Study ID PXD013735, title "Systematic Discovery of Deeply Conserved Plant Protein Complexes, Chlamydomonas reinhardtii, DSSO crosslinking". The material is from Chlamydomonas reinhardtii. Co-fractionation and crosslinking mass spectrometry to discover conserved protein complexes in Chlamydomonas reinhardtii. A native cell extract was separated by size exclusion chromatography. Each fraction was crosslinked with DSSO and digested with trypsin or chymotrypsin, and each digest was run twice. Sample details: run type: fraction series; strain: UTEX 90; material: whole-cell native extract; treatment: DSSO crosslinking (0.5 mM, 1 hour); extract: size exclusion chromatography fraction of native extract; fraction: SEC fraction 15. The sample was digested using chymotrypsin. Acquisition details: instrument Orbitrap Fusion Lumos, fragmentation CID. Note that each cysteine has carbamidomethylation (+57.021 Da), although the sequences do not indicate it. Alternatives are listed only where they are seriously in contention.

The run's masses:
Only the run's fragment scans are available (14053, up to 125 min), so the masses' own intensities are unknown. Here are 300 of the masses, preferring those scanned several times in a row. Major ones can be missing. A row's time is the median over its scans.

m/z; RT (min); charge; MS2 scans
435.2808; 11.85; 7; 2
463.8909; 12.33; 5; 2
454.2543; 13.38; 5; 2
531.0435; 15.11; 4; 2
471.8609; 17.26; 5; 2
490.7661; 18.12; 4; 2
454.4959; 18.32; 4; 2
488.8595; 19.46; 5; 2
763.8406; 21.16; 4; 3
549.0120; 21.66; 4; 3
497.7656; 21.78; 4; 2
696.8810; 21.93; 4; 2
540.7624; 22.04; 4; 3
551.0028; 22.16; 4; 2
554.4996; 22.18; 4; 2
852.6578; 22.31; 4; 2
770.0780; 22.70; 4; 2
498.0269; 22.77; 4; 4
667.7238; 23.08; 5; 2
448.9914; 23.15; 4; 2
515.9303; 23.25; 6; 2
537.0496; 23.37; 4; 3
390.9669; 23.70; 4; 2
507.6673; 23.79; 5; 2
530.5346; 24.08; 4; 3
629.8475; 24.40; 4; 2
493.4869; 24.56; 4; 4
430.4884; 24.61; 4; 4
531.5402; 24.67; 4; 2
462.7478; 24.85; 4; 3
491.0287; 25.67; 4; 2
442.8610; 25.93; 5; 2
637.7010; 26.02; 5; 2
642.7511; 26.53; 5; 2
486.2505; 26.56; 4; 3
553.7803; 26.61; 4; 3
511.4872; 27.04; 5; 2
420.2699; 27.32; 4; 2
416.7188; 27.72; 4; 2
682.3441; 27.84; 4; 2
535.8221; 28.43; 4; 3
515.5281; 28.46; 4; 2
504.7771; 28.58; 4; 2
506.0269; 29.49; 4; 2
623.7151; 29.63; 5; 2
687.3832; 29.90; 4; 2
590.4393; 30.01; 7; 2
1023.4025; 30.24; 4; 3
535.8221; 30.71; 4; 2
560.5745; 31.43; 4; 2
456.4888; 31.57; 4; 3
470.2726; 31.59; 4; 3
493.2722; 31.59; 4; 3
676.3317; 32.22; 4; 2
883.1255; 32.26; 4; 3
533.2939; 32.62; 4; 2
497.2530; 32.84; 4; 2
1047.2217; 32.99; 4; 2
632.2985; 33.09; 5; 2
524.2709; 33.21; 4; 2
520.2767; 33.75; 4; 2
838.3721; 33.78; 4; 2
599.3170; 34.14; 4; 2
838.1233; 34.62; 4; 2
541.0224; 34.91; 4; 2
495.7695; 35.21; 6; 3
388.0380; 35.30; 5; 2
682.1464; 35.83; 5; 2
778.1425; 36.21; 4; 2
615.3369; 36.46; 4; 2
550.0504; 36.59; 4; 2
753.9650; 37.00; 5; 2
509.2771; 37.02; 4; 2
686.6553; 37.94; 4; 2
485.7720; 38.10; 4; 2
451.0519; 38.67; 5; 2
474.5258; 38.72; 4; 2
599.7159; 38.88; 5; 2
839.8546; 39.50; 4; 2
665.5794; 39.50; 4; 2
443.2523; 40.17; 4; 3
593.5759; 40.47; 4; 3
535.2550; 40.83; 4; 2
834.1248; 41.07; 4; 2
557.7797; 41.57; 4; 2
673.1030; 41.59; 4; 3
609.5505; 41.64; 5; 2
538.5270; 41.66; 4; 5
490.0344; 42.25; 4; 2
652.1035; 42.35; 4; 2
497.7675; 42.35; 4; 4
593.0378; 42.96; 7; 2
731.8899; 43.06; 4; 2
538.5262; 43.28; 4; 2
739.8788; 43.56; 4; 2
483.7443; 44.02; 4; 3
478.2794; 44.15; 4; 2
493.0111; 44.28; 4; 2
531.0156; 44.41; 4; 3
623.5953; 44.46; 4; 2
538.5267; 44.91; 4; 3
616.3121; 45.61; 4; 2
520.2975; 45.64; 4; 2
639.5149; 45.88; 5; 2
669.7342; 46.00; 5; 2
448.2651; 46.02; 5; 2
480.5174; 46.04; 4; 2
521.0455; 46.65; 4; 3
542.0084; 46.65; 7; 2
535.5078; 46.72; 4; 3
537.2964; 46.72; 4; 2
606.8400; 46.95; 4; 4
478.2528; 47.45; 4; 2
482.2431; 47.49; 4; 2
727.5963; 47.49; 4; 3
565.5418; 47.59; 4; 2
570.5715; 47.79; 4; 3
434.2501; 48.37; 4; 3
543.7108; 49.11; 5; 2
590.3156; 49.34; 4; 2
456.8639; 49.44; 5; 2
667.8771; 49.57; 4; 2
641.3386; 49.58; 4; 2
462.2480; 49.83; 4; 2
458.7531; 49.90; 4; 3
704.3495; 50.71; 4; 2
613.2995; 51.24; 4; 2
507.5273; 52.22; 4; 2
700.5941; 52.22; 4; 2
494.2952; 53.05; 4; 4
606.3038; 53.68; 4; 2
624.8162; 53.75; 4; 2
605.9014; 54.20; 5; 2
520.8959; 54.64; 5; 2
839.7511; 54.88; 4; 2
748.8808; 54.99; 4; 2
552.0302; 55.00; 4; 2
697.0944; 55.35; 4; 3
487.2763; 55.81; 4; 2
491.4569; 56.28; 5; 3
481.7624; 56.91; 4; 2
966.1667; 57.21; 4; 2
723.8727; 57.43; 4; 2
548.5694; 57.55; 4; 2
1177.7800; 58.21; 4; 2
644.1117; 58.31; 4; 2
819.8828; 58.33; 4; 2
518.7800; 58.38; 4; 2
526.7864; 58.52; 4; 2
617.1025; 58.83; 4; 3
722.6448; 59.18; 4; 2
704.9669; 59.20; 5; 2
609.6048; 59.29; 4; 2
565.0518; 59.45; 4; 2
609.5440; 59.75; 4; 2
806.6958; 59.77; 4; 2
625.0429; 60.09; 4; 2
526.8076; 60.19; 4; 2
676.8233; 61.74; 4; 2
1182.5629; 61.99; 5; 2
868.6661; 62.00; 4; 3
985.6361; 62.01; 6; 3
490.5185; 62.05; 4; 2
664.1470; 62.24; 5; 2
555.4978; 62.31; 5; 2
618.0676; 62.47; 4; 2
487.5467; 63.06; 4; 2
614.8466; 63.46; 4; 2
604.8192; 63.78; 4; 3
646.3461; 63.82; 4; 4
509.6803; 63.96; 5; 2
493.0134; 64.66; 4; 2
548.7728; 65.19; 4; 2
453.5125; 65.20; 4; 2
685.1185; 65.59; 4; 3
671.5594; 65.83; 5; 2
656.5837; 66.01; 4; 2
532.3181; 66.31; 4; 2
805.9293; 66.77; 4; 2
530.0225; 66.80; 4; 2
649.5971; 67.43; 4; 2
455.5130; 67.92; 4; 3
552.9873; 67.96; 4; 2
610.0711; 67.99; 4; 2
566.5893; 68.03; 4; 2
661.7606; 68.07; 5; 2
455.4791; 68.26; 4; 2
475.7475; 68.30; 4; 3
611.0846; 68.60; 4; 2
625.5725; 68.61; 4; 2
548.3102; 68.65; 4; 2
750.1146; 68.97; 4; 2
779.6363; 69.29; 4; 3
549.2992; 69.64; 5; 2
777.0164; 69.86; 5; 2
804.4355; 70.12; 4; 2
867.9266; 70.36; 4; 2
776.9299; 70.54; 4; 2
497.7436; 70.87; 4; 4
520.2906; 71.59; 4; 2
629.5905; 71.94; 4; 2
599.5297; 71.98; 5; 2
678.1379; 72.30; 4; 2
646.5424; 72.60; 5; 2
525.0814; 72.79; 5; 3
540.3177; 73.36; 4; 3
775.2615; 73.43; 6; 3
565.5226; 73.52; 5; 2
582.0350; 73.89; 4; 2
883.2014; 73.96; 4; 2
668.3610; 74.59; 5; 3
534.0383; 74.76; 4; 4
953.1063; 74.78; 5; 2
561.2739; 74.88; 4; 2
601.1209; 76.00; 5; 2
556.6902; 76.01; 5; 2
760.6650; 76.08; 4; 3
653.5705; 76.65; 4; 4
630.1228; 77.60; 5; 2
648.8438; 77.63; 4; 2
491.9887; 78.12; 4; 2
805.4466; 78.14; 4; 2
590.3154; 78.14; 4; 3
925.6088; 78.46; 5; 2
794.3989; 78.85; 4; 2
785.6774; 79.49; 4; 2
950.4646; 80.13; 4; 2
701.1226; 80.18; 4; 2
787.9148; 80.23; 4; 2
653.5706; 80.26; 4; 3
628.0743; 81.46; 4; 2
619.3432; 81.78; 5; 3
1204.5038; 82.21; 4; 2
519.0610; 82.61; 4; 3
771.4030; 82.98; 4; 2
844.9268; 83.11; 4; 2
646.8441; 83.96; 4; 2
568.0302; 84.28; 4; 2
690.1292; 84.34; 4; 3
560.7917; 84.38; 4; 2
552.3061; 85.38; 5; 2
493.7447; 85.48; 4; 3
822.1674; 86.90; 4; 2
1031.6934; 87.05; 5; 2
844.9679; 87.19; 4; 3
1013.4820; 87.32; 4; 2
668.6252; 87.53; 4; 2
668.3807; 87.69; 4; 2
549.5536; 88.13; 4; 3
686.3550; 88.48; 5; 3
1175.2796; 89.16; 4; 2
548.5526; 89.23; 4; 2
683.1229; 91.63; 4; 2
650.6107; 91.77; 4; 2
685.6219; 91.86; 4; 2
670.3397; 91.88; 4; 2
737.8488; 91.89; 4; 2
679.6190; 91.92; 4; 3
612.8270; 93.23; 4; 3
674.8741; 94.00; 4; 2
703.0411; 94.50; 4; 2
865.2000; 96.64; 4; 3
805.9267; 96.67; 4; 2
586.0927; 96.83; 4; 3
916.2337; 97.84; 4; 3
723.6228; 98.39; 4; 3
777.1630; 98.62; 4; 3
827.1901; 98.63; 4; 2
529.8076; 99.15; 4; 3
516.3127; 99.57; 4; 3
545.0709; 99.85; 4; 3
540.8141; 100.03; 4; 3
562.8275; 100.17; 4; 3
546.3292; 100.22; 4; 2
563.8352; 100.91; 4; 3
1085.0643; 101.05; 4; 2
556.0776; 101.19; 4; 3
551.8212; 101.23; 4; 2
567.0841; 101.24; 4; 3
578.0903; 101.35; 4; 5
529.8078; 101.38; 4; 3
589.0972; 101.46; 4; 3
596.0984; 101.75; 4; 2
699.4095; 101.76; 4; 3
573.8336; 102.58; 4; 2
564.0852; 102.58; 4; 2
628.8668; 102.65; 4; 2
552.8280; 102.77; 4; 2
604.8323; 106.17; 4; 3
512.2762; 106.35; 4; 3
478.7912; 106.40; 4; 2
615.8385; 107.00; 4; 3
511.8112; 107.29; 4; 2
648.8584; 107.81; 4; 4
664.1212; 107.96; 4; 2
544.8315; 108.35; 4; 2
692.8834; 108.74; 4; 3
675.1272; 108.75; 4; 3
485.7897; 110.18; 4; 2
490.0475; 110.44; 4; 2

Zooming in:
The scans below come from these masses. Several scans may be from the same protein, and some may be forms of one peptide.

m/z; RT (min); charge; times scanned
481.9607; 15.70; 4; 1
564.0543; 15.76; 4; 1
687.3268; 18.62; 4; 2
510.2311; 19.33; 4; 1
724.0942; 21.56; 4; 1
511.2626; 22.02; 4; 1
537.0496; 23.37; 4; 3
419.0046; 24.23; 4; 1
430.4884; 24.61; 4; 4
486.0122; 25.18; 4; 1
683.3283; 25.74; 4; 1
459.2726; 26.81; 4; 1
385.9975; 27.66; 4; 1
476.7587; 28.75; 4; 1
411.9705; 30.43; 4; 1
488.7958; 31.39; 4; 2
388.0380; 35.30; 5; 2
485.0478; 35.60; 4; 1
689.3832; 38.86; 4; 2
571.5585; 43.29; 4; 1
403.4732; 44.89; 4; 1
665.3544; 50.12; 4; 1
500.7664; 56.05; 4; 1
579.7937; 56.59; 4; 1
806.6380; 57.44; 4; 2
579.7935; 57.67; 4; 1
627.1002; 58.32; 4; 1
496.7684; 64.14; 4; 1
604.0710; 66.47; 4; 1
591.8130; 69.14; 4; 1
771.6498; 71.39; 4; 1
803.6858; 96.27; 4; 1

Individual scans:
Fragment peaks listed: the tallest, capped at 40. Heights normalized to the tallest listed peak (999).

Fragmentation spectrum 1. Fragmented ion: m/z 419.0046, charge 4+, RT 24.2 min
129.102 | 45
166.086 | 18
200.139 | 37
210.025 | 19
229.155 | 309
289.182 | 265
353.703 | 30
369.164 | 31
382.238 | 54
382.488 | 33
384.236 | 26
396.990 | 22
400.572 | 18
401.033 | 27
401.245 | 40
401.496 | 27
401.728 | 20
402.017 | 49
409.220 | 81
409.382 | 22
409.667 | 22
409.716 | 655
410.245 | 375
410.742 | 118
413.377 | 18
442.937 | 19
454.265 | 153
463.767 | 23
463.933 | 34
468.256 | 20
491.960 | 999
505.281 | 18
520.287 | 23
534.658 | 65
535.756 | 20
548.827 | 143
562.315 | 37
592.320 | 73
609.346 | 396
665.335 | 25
Potential peptides:
#1 AKIVRGIATGEVRRF: 99%
Matched peaks: y1 166.086, b2 200.139, y4++ 289.182, y5++ 353.703, y14++++ 401.245, y14++++ iso1 401.496, y12+++ 454.265, y8++ 468.256, y13+++ 491.960, y14+++ 534.658, b11++ 548.827

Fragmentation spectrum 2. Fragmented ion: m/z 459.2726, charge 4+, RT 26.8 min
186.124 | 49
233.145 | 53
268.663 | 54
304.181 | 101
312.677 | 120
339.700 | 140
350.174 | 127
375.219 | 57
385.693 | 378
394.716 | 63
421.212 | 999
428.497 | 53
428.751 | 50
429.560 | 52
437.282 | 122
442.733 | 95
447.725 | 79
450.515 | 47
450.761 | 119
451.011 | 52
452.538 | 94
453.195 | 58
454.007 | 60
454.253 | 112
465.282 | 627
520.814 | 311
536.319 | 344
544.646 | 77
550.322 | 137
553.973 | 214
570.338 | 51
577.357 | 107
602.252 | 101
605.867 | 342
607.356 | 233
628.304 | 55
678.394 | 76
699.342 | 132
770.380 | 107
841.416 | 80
Potential peptides:
#1 GKPVNQGITQLKPARNL: 90%
Matched peaks: b2 186.124, b6++ 312.677, y9++ 520.814, y15+++ 550.322, y5 570.338, y10++ 577.357, y11++ 605.867

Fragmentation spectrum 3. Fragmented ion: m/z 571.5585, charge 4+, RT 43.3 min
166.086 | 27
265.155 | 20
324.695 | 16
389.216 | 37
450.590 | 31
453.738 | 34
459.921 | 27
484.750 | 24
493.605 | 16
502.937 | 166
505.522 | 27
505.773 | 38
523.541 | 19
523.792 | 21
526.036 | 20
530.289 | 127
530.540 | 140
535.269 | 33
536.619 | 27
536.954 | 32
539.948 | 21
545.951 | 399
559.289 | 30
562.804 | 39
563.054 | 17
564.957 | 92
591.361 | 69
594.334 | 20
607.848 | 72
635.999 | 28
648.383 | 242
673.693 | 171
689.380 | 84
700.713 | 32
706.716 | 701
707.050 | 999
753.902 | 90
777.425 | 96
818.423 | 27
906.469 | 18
Potential peptides:
#1 ASSKKQPKYPVYEEGGRIVF: 90%
Matched peaks: y1 166.086, y2 265.155, y6++ 324.695, y7++ 389.216, y8++ 453.738, b12+++ 459.921, b13+++ 502.937, y9++ 535.269, b14+++ 545.951, b15+++ 564.957, y5 591.361, b11++ 607.848, b17+++ 635.999, y6 648.383, b18+++ 673.693, b12++ 689.380, b19+++ 706.716, b19+++ iso1 707.050, b13++ 753.902, y7 777.425, b14++ 818.423, y8 906.469

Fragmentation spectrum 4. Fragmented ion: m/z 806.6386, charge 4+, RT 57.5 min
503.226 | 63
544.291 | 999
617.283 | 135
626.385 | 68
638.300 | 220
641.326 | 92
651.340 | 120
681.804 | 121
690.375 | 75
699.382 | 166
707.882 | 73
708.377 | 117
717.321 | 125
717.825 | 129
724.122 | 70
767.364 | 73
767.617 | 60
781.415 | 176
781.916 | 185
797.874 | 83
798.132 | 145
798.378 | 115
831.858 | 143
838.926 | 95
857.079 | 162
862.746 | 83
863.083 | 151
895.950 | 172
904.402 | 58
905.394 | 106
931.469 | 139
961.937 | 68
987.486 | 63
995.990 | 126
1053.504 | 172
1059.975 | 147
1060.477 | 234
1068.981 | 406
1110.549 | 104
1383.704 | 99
Potential peptides:
#1 SAHARDEHTLDEANDFIVDPAARAANRNF: 90%
Matched peaks: b9++ 503.226, y10++ 544.291, b11++ 617.283, b6 638.300, y12++ 651.340, b12++ 681.804, y13++ 707.882, y13++ iso1 708.377, b13++ 717.321, b13++ iso1 717.825, y14++ 781.415, y14++ iso1 781.916, b15++ 831.858, y15++ 838.926, y23+++ 862.746, y23+++ iso1 863.083, y16++ 895.950, b8 904.402, b16++ 905.394, y17++ 931.469, b17++ 961.937, y18++ 995.990, y19++ 1053.504, b19-H2O++ 1059.975, b19-NH3++ 1060.477, b19++ 1068.981

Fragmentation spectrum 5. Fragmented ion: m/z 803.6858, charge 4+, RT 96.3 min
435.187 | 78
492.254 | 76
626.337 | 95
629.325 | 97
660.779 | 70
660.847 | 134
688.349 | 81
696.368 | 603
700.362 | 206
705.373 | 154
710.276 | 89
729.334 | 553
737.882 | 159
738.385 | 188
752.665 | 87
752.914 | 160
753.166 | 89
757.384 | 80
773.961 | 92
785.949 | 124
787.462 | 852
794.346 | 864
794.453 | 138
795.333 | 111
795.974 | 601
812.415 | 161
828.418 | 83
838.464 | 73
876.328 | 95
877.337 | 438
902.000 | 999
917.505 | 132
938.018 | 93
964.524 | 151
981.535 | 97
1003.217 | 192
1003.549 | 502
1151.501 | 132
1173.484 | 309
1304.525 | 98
Potential peptides:
#1 AATAAATAAGAPAAAISAPPQPGAPSLIGRLGSAVW: 60%
Matched peaks: b8 629.325, b9 700.362, b10 757.384, b11 828.418, y18++ 902.000

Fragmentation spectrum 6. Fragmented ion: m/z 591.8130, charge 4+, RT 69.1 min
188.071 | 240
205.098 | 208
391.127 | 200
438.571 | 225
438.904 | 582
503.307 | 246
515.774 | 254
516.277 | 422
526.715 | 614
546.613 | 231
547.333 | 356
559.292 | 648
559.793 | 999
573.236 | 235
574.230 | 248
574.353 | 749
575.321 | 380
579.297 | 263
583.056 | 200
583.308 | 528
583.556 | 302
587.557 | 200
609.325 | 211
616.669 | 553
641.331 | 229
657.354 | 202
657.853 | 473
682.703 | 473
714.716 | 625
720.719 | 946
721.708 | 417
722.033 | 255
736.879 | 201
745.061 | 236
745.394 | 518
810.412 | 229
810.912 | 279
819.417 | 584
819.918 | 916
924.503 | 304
Potential peptides:
#1 IAAVKHLESVIETRNADPTNW: 40%
Matched peaks: y1 205.098, p-NH3++++ 587.557, b17+++ 616.669, b19+++ 682.703, b20+++ 720.719, b17++ 924.503

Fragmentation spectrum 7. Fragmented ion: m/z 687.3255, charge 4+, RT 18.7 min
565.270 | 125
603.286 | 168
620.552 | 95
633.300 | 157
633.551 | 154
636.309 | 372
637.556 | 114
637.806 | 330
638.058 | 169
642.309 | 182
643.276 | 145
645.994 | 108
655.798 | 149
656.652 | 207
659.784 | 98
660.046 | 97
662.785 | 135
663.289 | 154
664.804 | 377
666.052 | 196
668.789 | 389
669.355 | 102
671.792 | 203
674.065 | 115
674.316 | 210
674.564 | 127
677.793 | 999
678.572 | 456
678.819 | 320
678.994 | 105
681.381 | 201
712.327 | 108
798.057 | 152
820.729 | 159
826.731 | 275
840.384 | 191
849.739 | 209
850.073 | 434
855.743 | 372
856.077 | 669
Potential peptides:
#1 RGRM(ox)STKEVDEQM(ox)LNVQNKNSSY: 90%
Matched peaks: b14+++ 565.270, b15+++ 603.286, b16+++ 636.309, b17+++ 678.994, y6 712.327, b21+++ 826.731, y7 840.384, b22+++ 855.743, b22+++ iso1 856.077

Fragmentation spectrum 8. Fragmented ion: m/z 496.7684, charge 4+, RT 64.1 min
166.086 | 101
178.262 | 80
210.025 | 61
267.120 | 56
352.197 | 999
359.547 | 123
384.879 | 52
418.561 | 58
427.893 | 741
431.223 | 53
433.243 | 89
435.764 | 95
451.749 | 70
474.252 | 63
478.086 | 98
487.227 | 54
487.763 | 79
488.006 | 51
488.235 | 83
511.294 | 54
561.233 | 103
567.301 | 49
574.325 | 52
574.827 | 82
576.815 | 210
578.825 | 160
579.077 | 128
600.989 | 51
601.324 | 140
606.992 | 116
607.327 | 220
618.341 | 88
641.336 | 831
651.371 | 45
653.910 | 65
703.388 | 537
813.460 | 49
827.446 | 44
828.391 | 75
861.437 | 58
Potential peptides:
#1 AKPLEPKWAMEPGRLNF: 90%
Matched peaks: y1 166.086, y6++ 352.197, b10+++ 384.879, b11+++ 427.893, b9++ 511.294, b10++ 576.815, b16+++ 606.992, b16+++ iso1 607.327, b11++ 641.336, y6 703.388

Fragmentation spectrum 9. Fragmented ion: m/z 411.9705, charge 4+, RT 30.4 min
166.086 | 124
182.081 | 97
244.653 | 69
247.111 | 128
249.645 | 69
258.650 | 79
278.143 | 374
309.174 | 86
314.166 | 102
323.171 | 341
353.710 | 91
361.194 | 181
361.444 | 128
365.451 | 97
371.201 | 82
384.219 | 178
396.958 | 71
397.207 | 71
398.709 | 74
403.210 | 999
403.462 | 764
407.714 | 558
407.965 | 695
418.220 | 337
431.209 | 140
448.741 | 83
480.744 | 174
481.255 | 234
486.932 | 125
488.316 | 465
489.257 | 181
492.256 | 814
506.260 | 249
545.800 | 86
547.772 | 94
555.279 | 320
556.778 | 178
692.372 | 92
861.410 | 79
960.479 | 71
Potential peptides:
#1 KRFTESEVIHGRW: 99%
Matched peaks: b4-NH3++ 258.650, y4++ 278.143, b5-NH3++ 323.171, y2 361.194, y6++ 384.219, p-NH3++++ 407.714, p-NH3++++ iso1 407.965, y3 418.220, b7-NH3++ 431.209, y7++ 448.741, b8-NH3++ 480.744, b8++ 489.257, y8++ 492.256, y12+++ 506.260, b9++ 545.800, y9-H2O++ 547.772, y4 555.279, y9++ 556.778, b7-NH3 861.410, b8-NH3 960.479

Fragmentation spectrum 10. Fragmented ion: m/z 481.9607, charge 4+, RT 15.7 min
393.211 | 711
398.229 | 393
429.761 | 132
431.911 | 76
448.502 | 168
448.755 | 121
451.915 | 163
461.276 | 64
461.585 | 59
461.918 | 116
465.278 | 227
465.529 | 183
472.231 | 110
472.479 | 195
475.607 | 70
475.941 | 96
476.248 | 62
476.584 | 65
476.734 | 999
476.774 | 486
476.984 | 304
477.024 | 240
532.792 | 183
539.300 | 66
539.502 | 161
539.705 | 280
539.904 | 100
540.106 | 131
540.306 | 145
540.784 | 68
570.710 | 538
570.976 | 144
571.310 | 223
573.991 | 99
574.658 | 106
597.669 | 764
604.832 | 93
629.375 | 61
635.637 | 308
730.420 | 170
Potential peptides:
#1 DAKNM(ox)M(ox)CAADPRHGRY: 60%
Matched peaks: y6++ 393.211, b10++ 570.710

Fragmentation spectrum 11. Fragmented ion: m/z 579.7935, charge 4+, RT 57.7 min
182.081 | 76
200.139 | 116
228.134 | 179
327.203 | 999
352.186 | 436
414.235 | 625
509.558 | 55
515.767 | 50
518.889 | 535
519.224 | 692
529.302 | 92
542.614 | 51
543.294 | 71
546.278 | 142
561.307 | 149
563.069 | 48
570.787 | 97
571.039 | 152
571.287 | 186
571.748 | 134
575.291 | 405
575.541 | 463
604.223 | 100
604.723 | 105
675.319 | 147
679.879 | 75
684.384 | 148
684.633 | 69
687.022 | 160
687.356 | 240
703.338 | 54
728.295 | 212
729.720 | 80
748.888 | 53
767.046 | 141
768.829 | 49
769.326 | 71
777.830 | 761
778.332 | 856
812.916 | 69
Potential peptides:
#1 QEPNLQNKKVFWEEGQRW: 60%
Matched peaks: y4 546.278, p-H2O++++ 575.291, p-NH3++++ 575.541, y5 675.319, y16+++ 687.022, y16+++ iso1 687.356, b13-NH3++ 812.916

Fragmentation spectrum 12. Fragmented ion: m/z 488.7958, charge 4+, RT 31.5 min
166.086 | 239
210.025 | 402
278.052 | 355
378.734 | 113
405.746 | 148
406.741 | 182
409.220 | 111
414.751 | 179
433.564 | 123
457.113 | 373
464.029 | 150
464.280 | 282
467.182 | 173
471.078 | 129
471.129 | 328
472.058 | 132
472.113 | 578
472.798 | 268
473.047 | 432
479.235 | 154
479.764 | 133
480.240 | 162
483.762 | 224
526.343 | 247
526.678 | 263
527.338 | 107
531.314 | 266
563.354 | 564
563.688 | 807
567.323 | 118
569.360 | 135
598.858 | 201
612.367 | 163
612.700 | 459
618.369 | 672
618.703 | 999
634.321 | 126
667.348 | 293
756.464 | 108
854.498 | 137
Potential peptides:
#1 VM(ox)EPKVAKVVVPKDAVKV: 90%
Matched peaks: y7++ 378.734, y17++++ 464.029, y17++++ iso1 464.280, p-CH4SO++++ 472.798, p-CH4SO++++ iso1 473.047, y15+++ 526.343, y15+++ iso1 526.678, y10++ 527.338, y5 531.314, y16+++ 569.360, b11++ 598.858, b17+++ 612.367, y17+++ 618.369, y17+++ iso1 618.703, y7 756.464

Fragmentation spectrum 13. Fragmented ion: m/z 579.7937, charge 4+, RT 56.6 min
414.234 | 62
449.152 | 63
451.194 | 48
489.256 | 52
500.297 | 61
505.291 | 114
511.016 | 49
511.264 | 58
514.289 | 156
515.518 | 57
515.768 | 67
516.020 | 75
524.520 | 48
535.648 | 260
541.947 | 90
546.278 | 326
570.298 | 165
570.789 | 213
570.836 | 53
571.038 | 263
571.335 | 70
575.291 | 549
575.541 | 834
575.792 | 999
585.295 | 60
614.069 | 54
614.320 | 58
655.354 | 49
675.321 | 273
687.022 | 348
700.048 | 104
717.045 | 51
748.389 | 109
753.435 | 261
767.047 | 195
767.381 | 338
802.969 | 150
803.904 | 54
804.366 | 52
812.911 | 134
Potential peptides:
#1 QEPNLQNKKVFWEEGQRW: 90%
Matched peaks: b4-H2O 451.194, y3 489.256, y16++++ 515.518, y16++++ iso1 515.768, y16++++ iso2 516.020, y4 546.278, p-H2O++++ 575.291, p-NH3++++ 575.541, p-NH3++++ iso1 575.792, b11-NH3++ 655.354, y5 675.321, y16+++ 687.022, b12-NH3++ 748.389, y12++ 803.904, y6 804.366, b13-NH3++ 812.911

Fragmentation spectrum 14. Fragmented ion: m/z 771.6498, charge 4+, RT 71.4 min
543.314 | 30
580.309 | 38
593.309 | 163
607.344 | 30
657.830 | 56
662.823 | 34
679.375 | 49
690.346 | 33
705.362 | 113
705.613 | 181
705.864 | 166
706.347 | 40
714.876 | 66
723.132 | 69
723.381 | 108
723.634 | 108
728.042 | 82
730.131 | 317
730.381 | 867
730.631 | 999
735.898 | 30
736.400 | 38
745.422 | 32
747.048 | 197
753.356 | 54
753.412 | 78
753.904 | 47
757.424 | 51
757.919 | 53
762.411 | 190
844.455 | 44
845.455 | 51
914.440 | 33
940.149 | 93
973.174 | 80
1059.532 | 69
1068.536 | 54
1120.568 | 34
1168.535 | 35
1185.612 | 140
Potential peptides: no reliable match

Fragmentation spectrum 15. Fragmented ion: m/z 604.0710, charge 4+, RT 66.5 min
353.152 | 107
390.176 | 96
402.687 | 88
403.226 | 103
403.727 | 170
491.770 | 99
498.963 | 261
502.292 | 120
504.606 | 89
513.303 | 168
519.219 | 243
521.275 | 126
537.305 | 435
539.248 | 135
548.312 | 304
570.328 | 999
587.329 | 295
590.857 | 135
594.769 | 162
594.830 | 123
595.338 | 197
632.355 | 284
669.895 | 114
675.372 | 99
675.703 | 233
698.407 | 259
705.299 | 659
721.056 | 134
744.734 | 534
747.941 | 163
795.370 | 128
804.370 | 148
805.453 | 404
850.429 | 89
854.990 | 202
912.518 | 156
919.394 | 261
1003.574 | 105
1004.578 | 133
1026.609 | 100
Potential peptides:
#1 TTDKTRRGVPILGVDVWEHAY: 90%
Matched peaks: y5++ 353.152, y3 390.176, y6++ 402.687, b14+++ 498.963, y4 519.219, b15+++ 537.305, b16+++ 570.328, b17+++ 632.355, b12++ 669.895, b18+++ 675.372, b18+++ iso1 675.703, b13++ 698.407, y5 705.299, b19+++ 721.056, b20+++ 744.734, b14++ 747.941, y6 804.370, b15++ 805.453, b16++ 854.990, y7 919.394

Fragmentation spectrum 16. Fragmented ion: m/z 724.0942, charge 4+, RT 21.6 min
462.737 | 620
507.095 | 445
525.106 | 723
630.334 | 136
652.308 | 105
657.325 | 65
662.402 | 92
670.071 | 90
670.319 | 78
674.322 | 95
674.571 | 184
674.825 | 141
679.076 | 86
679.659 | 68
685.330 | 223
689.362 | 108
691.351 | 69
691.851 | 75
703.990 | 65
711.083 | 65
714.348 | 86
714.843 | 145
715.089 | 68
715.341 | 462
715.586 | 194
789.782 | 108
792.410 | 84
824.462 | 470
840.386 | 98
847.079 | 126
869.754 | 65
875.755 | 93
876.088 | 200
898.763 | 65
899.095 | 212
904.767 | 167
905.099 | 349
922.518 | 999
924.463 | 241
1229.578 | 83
Relative to scan 7, the neutral mass is about 147.07 Da heavier. The peaks in common include scan 7's y7. Moved by the same mass, divided by the ion's charge: that scan's b15+++ to 652.308 (b16+++ here), b16+++ to 685.330 (b17+++ here), b21+++ to 875.755 (b22+++ here), b22+++ to 904.767 (b23+++ here).
Potential peptides:
#1 FRGRM(ox)STKEVDEQM(ox)LNVQNKNSSY: 60%
Matched peaks: b16+++ 652.308, b17+++ 685.330, y7 840.386, b22+++ 875.755, b22+++ iso1 876.088, b23+++ 904.767, b23+++ iso1 905.099

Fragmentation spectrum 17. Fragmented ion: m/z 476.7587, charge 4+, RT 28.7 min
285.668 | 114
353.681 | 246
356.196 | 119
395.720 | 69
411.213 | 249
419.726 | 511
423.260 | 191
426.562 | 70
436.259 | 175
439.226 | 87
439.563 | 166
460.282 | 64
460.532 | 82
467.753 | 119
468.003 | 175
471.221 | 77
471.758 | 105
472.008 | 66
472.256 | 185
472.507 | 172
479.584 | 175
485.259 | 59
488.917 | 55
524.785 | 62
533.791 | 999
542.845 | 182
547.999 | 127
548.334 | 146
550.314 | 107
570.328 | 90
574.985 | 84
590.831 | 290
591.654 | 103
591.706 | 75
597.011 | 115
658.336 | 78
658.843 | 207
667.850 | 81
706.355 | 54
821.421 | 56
Potential peptides:
#1 GSNAKTRHTLPNGFLKY: 90%
Matched peaks: y4++ 285.668, b10+++ 356.196, y7-NH3++ 411.213, y7++ 419.726, y3 423.260, b12+++ 426.562, y8-NH3++ 467.753, p-H2O++++ 472.256, p-NH3++++ 472.507, b10-H2O++ 524.785, b10++ 533.791, y4 570.328, b16+++ 574.985, b13-H2O++ 658.843, b13++ 667.850, y7-NH3 821.421

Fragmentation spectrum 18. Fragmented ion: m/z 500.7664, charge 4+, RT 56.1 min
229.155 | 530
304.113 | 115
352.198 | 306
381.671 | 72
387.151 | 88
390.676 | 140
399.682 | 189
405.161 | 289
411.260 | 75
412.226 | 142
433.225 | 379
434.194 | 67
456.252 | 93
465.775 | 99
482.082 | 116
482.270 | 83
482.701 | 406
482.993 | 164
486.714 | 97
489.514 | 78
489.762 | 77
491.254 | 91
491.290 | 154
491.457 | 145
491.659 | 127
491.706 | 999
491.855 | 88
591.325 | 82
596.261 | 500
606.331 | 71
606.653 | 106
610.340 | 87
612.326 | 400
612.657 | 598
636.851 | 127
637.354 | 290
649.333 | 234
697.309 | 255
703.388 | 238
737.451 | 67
Relative to scan 8, the neutral mass is about 15.99 Da heavier. The peaks in common include scan 8's y6 and y6++. Shifted by that mass, divided by the ion's charge: that scan's b11++ to 649.333, b11+++ to 433.225, b16+++ to 612.326.
Potential peptides:
#1 AKPLEPKWAM(ox)EPGRLNF: 60%
Matched peaks: y6++ 352.198, b11+++ 433.225, y5 606.331, b16+++ 612.326, b16+++ iso1 612.657, b11++ 649.333, y6 703.388

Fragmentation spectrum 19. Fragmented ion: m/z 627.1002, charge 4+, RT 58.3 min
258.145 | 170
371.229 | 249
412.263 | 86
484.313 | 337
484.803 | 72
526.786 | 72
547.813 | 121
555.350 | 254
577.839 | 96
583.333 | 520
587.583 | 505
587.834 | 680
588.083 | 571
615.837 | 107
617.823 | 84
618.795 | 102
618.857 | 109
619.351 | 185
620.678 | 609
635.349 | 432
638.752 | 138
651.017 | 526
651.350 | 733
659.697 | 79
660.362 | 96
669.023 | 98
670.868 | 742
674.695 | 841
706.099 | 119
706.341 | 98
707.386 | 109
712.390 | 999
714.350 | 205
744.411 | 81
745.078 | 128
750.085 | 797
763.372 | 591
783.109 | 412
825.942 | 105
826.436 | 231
Potential peptides:
#1 SAVILAPAEKNAADADIGLRPGSRL: 99%
Matched peaks: b3 258.145, b4 371.229, b5 484.313, y9++ 484.803, b11++ 547.813, b6 555.350, y11++ 577.839, b12++ 583.333, y23++++ 587.583, y23++++ iso1 587.834, y23++++ iso2 588.083, b13++ 618.857, y12++ 635.349, y19+++ 651.017, y19+++ iso1 651.350, b20+++ 659.697, y13++ 670.868, y20+++ 674.695, y21+++ 712.390, y22+++ 750.085, y23+++ 783.109, b17++ 825.942

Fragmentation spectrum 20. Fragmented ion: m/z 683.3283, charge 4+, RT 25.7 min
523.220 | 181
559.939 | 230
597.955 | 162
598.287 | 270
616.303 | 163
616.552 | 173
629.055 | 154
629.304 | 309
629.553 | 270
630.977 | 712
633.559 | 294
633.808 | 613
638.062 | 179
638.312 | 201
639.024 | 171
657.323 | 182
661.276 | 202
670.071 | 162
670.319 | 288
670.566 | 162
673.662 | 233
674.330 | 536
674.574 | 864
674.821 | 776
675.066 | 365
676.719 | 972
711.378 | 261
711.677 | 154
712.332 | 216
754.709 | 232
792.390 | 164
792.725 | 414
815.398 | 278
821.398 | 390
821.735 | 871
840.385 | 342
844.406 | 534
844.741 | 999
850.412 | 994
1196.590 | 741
Compared with scan 7, the neutral mass is about 15.99 Da lighter. Shared peaks include scan 7's y6 and y7. Moved by the same mass, divided by the ion's charge: that scan's b14+++ to 559.939, b15+++ to 597.955, b16+++ to 630.977, b17+++ to 673.662, b21+++ to 821.398.
Potential peptides:
#1 RGRMSTKEVDEQM(ox)LNVQNKNSSY: 55%
#2 RGRM(ox)STKEVDEQMLNVQNKNSSY: 35%
Matched peaks (first sequence): b14+++ 559.939, b15+++ 597.955, y5 598.287, b16+++ 630.977, b17+++ 673.662, b18+++ 711.677, y6 712.332, b20+++ 792.390, b20+++ iso1 792.725, b21+++ 821.398, b21+++ iso1 821.735, y7 840.385, b22+++ 850.412

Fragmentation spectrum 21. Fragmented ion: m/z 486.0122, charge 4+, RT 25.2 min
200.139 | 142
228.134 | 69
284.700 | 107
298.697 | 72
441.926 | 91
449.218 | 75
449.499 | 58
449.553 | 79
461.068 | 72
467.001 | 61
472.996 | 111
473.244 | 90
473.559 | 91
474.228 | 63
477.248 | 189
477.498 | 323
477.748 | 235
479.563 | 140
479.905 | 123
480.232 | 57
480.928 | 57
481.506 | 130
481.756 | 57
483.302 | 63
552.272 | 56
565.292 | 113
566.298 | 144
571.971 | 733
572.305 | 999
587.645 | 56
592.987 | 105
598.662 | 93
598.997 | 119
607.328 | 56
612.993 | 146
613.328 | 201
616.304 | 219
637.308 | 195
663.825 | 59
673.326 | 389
Potential peptides:
#1 NIRVINGAARLRSQEDE: 90%
Matched peaks: a2 200.139, b2 228.134, b5++ 298.697, y12+++ 449.218, y12+++ iso1 449.553, p-H2O++++ 481.506, p-NH3++++ 481.756, b4 483.302, y9++ 552.272, y15+++ 571.971, y15+++ iso1 572.305, b16+++ 598.662, b16+++ iso1 598.997, y11++ 616.304, y12++ 673.326

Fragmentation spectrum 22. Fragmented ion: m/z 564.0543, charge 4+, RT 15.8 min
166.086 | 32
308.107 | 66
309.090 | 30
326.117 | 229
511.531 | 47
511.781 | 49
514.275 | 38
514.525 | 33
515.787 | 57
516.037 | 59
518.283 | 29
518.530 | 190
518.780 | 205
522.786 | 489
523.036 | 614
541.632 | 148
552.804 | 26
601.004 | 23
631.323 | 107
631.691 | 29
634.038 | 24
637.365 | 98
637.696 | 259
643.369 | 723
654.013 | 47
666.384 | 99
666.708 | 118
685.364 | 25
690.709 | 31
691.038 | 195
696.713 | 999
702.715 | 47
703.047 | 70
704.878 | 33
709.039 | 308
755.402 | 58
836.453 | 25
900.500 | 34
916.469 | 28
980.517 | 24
Potential peptides:
#1 KKVCDLTGKKRNKANSVCF: 90%
Matched peaks: y1 166.086, y2-H2O 308.107, y2 326.117, b9++ 515.787, y14+++ 541.632, b5 631.323, b17+++ 643.369, b18+++ 696.713, y12++ 704.878, y18+++ 709.039, y13++ 755.402

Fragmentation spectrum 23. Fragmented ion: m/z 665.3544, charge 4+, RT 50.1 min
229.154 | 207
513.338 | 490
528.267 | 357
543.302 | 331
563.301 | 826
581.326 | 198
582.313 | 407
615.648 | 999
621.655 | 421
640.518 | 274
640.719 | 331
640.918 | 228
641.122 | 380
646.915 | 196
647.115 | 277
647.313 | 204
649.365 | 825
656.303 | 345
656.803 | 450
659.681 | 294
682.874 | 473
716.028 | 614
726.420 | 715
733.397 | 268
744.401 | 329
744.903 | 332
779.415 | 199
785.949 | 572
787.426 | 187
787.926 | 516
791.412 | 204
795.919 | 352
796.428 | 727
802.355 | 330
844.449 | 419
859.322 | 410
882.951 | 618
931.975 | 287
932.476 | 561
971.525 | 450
Potential peptides:
#1 KLTGLPVM(ox)DPPEPAAEARGAAGAGRPL: 90%
Matched peaks: y2 229.154, b5 513.338, y12++ 563.301, y15++ 682.874, b22+++ 716.028, y17++ 795.919, y18++ 844.449, b9 971.525

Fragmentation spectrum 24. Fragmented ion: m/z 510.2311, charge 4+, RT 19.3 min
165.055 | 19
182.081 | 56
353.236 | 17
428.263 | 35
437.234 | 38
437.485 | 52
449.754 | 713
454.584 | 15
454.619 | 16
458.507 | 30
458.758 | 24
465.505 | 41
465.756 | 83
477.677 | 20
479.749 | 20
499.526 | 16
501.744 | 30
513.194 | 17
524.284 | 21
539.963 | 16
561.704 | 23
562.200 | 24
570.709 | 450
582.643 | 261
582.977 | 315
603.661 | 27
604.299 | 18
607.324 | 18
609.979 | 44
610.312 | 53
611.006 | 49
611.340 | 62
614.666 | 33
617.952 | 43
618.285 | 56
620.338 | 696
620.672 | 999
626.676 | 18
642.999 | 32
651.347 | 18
Potential peptides:
#1 DAKNM(ox)M(ox)CAADPRHGRYL: 90%
Matched peaks: y7++ 449.754, b8++ 477.677, b9++ 513.194, b10-H2O++ 561.704, b10-NH3++ 562.200, b10++ 570.709, y15+++ 617.952, y15+++ iso1 618.285

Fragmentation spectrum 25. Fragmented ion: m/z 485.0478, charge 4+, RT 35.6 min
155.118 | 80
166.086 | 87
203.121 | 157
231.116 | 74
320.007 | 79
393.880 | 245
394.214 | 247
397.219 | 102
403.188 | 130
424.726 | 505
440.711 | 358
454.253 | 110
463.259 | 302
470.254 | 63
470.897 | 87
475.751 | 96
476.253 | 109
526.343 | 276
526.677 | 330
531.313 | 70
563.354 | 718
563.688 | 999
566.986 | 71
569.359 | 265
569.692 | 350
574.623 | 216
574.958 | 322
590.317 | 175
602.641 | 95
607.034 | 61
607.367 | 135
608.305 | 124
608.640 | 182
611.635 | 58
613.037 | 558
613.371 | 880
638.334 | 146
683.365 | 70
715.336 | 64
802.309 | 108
Potential peptides:
#1 VMEPKVAKVVVPKDAVKV at M+1: 35%
Matched peaks: a2 203.121, b2 231.116, y15+++ 526.343, y15+++ iso1 526.677, y5 531.313, y16+++ 569.359, y16+++ iso1 569.692, b17+++ 607.034, b17+++ iso1 607.367, y17+++ 613.037, y17+++ iso1 613.371

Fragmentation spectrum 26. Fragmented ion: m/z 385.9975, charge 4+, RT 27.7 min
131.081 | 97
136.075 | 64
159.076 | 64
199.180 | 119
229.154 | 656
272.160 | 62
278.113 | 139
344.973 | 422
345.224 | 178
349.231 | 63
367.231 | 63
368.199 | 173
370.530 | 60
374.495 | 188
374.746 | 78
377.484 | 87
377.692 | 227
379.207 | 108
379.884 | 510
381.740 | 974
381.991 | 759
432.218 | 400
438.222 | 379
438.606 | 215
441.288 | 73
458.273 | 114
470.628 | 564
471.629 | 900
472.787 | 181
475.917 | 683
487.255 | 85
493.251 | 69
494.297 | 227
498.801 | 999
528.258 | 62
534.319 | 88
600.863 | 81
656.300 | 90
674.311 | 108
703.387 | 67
Potential peptides:
#1 KVLAGKLKPNLGRF: 90%
Matched peaks: y3 379.207, p-NH3++++ 381.740, p-NH3++++ iso1 381.991, y12+++ 438.606, y13+++ 471.629, y8++ 472.787, y11++ 600.863, y6 703.387

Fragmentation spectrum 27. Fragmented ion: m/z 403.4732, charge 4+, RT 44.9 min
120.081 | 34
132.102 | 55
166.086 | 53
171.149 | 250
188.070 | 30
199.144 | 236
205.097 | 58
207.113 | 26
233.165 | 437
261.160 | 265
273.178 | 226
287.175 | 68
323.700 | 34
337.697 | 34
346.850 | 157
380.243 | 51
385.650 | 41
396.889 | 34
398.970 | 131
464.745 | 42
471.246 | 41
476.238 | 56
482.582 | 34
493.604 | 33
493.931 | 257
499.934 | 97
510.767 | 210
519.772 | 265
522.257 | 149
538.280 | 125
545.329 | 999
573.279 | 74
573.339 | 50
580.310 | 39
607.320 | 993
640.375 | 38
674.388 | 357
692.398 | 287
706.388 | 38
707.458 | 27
Potential peptides:
#1 ISKMIPTADKGRFF: 90%
Matched peaks: imm. F 120.081, y1 166.086, b5++ 287.175, y9+++ 346.850, p-H2O++++ 398.970, y8++ 471.246, y13+++ 499.934, y9-H2O++ 510.767, y9++ 519.772, b5 573.339

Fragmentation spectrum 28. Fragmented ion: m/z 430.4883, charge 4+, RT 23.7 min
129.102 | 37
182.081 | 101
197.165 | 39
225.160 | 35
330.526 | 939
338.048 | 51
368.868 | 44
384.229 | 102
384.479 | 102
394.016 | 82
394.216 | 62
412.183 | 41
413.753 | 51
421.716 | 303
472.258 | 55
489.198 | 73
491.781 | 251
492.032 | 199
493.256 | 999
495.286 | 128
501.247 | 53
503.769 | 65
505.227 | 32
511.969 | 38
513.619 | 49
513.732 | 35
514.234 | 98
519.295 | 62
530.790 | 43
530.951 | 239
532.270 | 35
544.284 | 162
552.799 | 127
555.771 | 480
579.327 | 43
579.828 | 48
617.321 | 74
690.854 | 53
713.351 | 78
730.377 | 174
Potential peptides:
#1 KLPFEDARPQRKAY: 99%
Matched peaks: y1 182.081, b2-NH3 225.160, y8+++ 330.526, y9+++ 368.868, internal PFED 489.198, y12+++ 493.256, y8++ 495.286, y13+++ 530.951, y9-NH3++ 544.284, y9++ 552.799, y10++ 617.321, y11++ 690.854, b6-NH3 713.351, b6 730.377

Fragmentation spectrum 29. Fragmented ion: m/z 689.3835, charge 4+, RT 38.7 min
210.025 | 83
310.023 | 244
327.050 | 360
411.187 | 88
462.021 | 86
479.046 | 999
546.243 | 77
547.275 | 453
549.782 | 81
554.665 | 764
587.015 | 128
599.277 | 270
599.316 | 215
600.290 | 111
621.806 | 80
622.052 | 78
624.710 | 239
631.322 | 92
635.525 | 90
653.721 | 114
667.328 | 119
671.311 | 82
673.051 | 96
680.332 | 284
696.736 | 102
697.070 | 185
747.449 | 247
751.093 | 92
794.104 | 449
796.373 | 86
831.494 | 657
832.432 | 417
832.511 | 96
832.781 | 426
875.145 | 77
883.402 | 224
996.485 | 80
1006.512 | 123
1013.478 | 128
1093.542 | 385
Potential peptides:
#1 VTNIRTRKGLKPEPAPLSEYEDKL: 90%
Matched peaks: y9++ 547.275, b15+++ 554.665, b16+++ 587.015, b17+++ 624.710, y11++ 631.322, b18+++ 653.721, y5 667.328, b19+++ 696.736, b19+++ iso1 697.070, b13++ 747.449, b20+++ 751.093, b21+++ 794.104, y6 796.373, b15++ 831.494, b23+++ 875.145, y7 883.402, y8 996.485, y9 1093.542

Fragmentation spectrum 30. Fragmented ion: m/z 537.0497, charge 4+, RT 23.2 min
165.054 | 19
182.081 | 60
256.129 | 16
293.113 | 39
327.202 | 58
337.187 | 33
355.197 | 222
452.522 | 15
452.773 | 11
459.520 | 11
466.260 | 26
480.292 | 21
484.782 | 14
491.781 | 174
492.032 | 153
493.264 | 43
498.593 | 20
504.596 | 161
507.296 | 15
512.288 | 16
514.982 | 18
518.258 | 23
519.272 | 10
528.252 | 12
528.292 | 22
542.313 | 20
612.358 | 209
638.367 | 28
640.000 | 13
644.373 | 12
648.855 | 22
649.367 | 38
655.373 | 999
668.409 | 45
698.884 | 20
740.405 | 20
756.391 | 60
Potential peptides:
#1 RLVAIDSKKRRDGEPLEY: 90%
Matched peaks: y1 182.081, y2-H2O 293.113, b12+++ 480.292, y12+++ 493.264, b14+++ 542.313, b16+++ 612.358, b17+++ 655.373, b6 668.409

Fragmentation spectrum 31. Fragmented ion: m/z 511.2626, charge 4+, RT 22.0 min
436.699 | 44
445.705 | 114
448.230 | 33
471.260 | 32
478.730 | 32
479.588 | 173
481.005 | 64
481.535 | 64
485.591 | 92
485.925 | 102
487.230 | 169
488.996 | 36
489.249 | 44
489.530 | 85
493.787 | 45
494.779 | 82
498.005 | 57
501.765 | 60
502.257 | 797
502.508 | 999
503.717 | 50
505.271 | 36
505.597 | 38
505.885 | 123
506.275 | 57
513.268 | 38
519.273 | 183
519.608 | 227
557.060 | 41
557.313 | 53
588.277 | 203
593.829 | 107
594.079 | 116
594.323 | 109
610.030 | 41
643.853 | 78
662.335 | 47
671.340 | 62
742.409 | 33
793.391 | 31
Potential peptides:
#1 ESGSGAGKKAAPAAASLTPAHY: 60%
Matched peaks: b17+++ 485.591, b17+++ iso1 485.925, y4 487.230, b18+++ 519.273, b18+++ iso1 519.608, y5 588.277, b16-H2O++ 662.335, b16++ 671.340

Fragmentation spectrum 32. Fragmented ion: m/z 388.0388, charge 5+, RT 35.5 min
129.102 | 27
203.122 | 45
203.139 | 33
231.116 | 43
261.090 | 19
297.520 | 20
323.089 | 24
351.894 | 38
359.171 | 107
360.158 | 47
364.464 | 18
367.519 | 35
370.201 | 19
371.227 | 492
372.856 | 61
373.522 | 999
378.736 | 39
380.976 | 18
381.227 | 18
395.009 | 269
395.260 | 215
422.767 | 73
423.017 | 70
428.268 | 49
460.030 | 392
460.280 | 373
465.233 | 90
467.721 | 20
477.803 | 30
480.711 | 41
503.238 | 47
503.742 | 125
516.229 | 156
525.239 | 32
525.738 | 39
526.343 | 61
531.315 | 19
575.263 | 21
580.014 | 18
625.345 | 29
Against scan 12, this peptide measures about 16.00 Da lighter. Recurring here: that scan's y5, y7++ and y15+++.
Potential peptides:
#1 VMEPKVAKVVVPKDAVKV: 90%
Matched peaks: a2 203.122, b2 231.116, y10+++ 351.894, b3 360.158, y7++ 378.736, y8++ 428.268, y9++ 477.803, y15+++ 526.343, y5 531.315

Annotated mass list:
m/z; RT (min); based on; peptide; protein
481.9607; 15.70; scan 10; DAKNM(ox)M(ox)CAADPRHGRY (uncertain); TUBB1, if the peptide is right
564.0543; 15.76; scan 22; KKVCDLTGKKRNKANSVCF; Large ribosomal subunit protein bL28c (A8HWS8)
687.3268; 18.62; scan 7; RGRM(ox)STKEVDEQM(ox)LNVQNKNSSY; TUBB1
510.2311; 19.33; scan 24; DAKNM(ox)M(ox)CAADPRHGRYL; TUBB1
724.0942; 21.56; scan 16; FRGRM(ox)STKEVDEQM(ox)LNVQNKNSSY (uncertain); TUBB1, if the peptide is right
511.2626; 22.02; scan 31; ESGSGAGKKAAPAAASLTPAHY (uncertain); Uncharacterized protein (A0A2K3E4N7), if the peptide is right
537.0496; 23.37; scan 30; RLVAIDSKKRRDGEPLEY; 30S ribosomal protein S16, chloroplastic (A8JDN8)
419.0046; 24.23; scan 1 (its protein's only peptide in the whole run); AKIVRGIATGEVRRF; Uncharacterized protein (A0A2K3D2Y6) (rests on one peptide)
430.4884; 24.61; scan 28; KLPFEDARPQRKAY; Large ribosomal subunit protein bL28c (A8HWS8)
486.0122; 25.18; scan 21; NIRVINGAARLRSQEDE; Uncharacterized protein (A8J2G4)
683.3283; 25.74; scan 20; RGRMSTKEVDEQM(ox)LNVQNKNSSY (site uncertain); TUBB1
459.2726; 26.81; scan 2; GKPVNQGITQLKPARNL; Ribosomal protein L15 (A0A2K3E189)
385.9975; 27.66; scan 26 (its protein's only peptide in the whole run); KVLAGKLKPNLGRF; Uncharacterized protein (A0A2K3DFI2) (rests on one peptide)
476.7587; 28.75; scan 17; GSNAKTRHTLPNGFLKY; Uncharacterized protein (A8J2G4)
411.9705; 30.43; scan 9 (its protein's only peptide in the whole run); KRFTESEVIHGRW; CAB6A (rests on one peptide)
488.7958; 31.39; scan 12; VM(ox)EPKVAKVVVPKDAVKV; 30S ribosomal protein S16, chloroplastic (A8JDN8)
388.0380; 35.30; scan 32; VMEPKVAKVVVPKDAVKV; 30S ribosomal protein S16, chloroplastic (A8JDN8)
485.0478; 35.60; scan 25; VMEPKVAKVVVPKDAVKV at M+1 (only a guess); 30S ribosomal protein S16, chloroplastic (A8JDN8), if the peptide is right
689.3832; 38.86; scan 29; VTNIRTRKGLKPEPAPLSEYEDKL; Elongation factor Tu, chloroplastic (A8JHX9)
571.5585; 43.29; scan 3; ASSKKQPKYPVYEEGGRIVF; Large ribosomal subunit protein bL28c (A8HWS8)
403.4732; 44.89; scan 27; ISKMIPTADKGRFF; Elongation factor Tu, chloroplastic (A8JHX9)
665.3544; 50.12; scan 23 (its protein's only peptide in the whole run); KLTGLPVM(ox)DPPEPAAEARGAAGAGRPL; Rhodanese domain-containing protein (A0A2K3DG19) (rests on one peptide)
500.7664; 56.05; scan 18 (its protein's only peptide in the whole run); AKPLEPKWAM(ox)EPGRLNF (uncertain); Pyrrolo-quinoline quinone repeat domain-containing protein (A0A2K3E5W3), if the peptide is right (rests on one peptide)
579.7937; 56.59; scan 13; QEPNLQNKKVFWEEGQRW; Large ribosomal subunit protein bL28c (A8HWS8)
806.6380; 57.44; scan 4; SAHARDEHTLDEANDFIVDPAARAANRNF; Lipoxygenase (A0A2K3D2I6)
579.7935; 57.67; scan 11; QEPNLQNKKVFWEEGQRW (uncertain); Large ribosomal subunit protein bL28c (A8HWS8), if the peptide is right
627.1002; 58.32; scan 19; SAVILAPAEKNAADADIGLRPGSRL; Uncharacterized protein (A0A2K3D9P4)
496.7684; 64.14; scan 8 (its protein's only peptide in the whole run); AKPLEPKWAMEPGRLNF; Pyrrolo-quinoline quinone repeat domain-containing protein (A0A2K3E5W3) (rests on one peptide)
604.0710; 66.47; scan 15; TTDKTRRGVPILGVDVWEHAY; MSD3
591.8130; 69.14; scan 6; IAAVKHLESVIETRNADPTNW (only a guess); Lipoxygenase (A0A2K3D2I6), if the peptide is right
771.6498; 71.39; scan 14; unassigned; -
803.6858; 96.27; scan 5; AATAAATAAGAPAAAISAPPQPGAPSLIGRLGSAVW (uncertain); Lipoxygenase (A0A2K3D2I6), if the peptide is right

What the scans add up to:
- Scans 3, 13, 22 and 28: 4 peptides of Large ribosomal subunit protein bL28c (CHLRE_06g265800v5, A8HWS8). These scans cover residues 34-52, 61-78, 109-122 and 146-165 of its 195 residues. Scan 11 may belong here too.
- Scans 7, 20 and 24: 2 peptides of Tubulin beta-1/beta-2 chain (TUBB1, P04690). These scans cover residues 295-311 and 318-340 of its 443 residues. Scans 10 and 16 may belong here too.
- Scans 12, 30 and 32: 2 peptides of 30S ribosomal protein S16, chloroplastic (CHLRE_12g494450v5, A8JDN8). These scans cover residues 53-70 and 111-128 of its 128 residues. Scan 25 may belong here too.
- Scans 17 and 21: 2 peptides of Uncharacterized protein (CHLRE_06g289550v5, A8J2G4). These scans cover residues 59-75 and 117-133 of its 133 residues.
- Scans 27 and 29: 2 peptides of Elongation factor Tu, chloroplastic (CHLRE_12g516200v5, A8JHX9). These scans cover residues 382-395 and 822-845 of its 845 residues.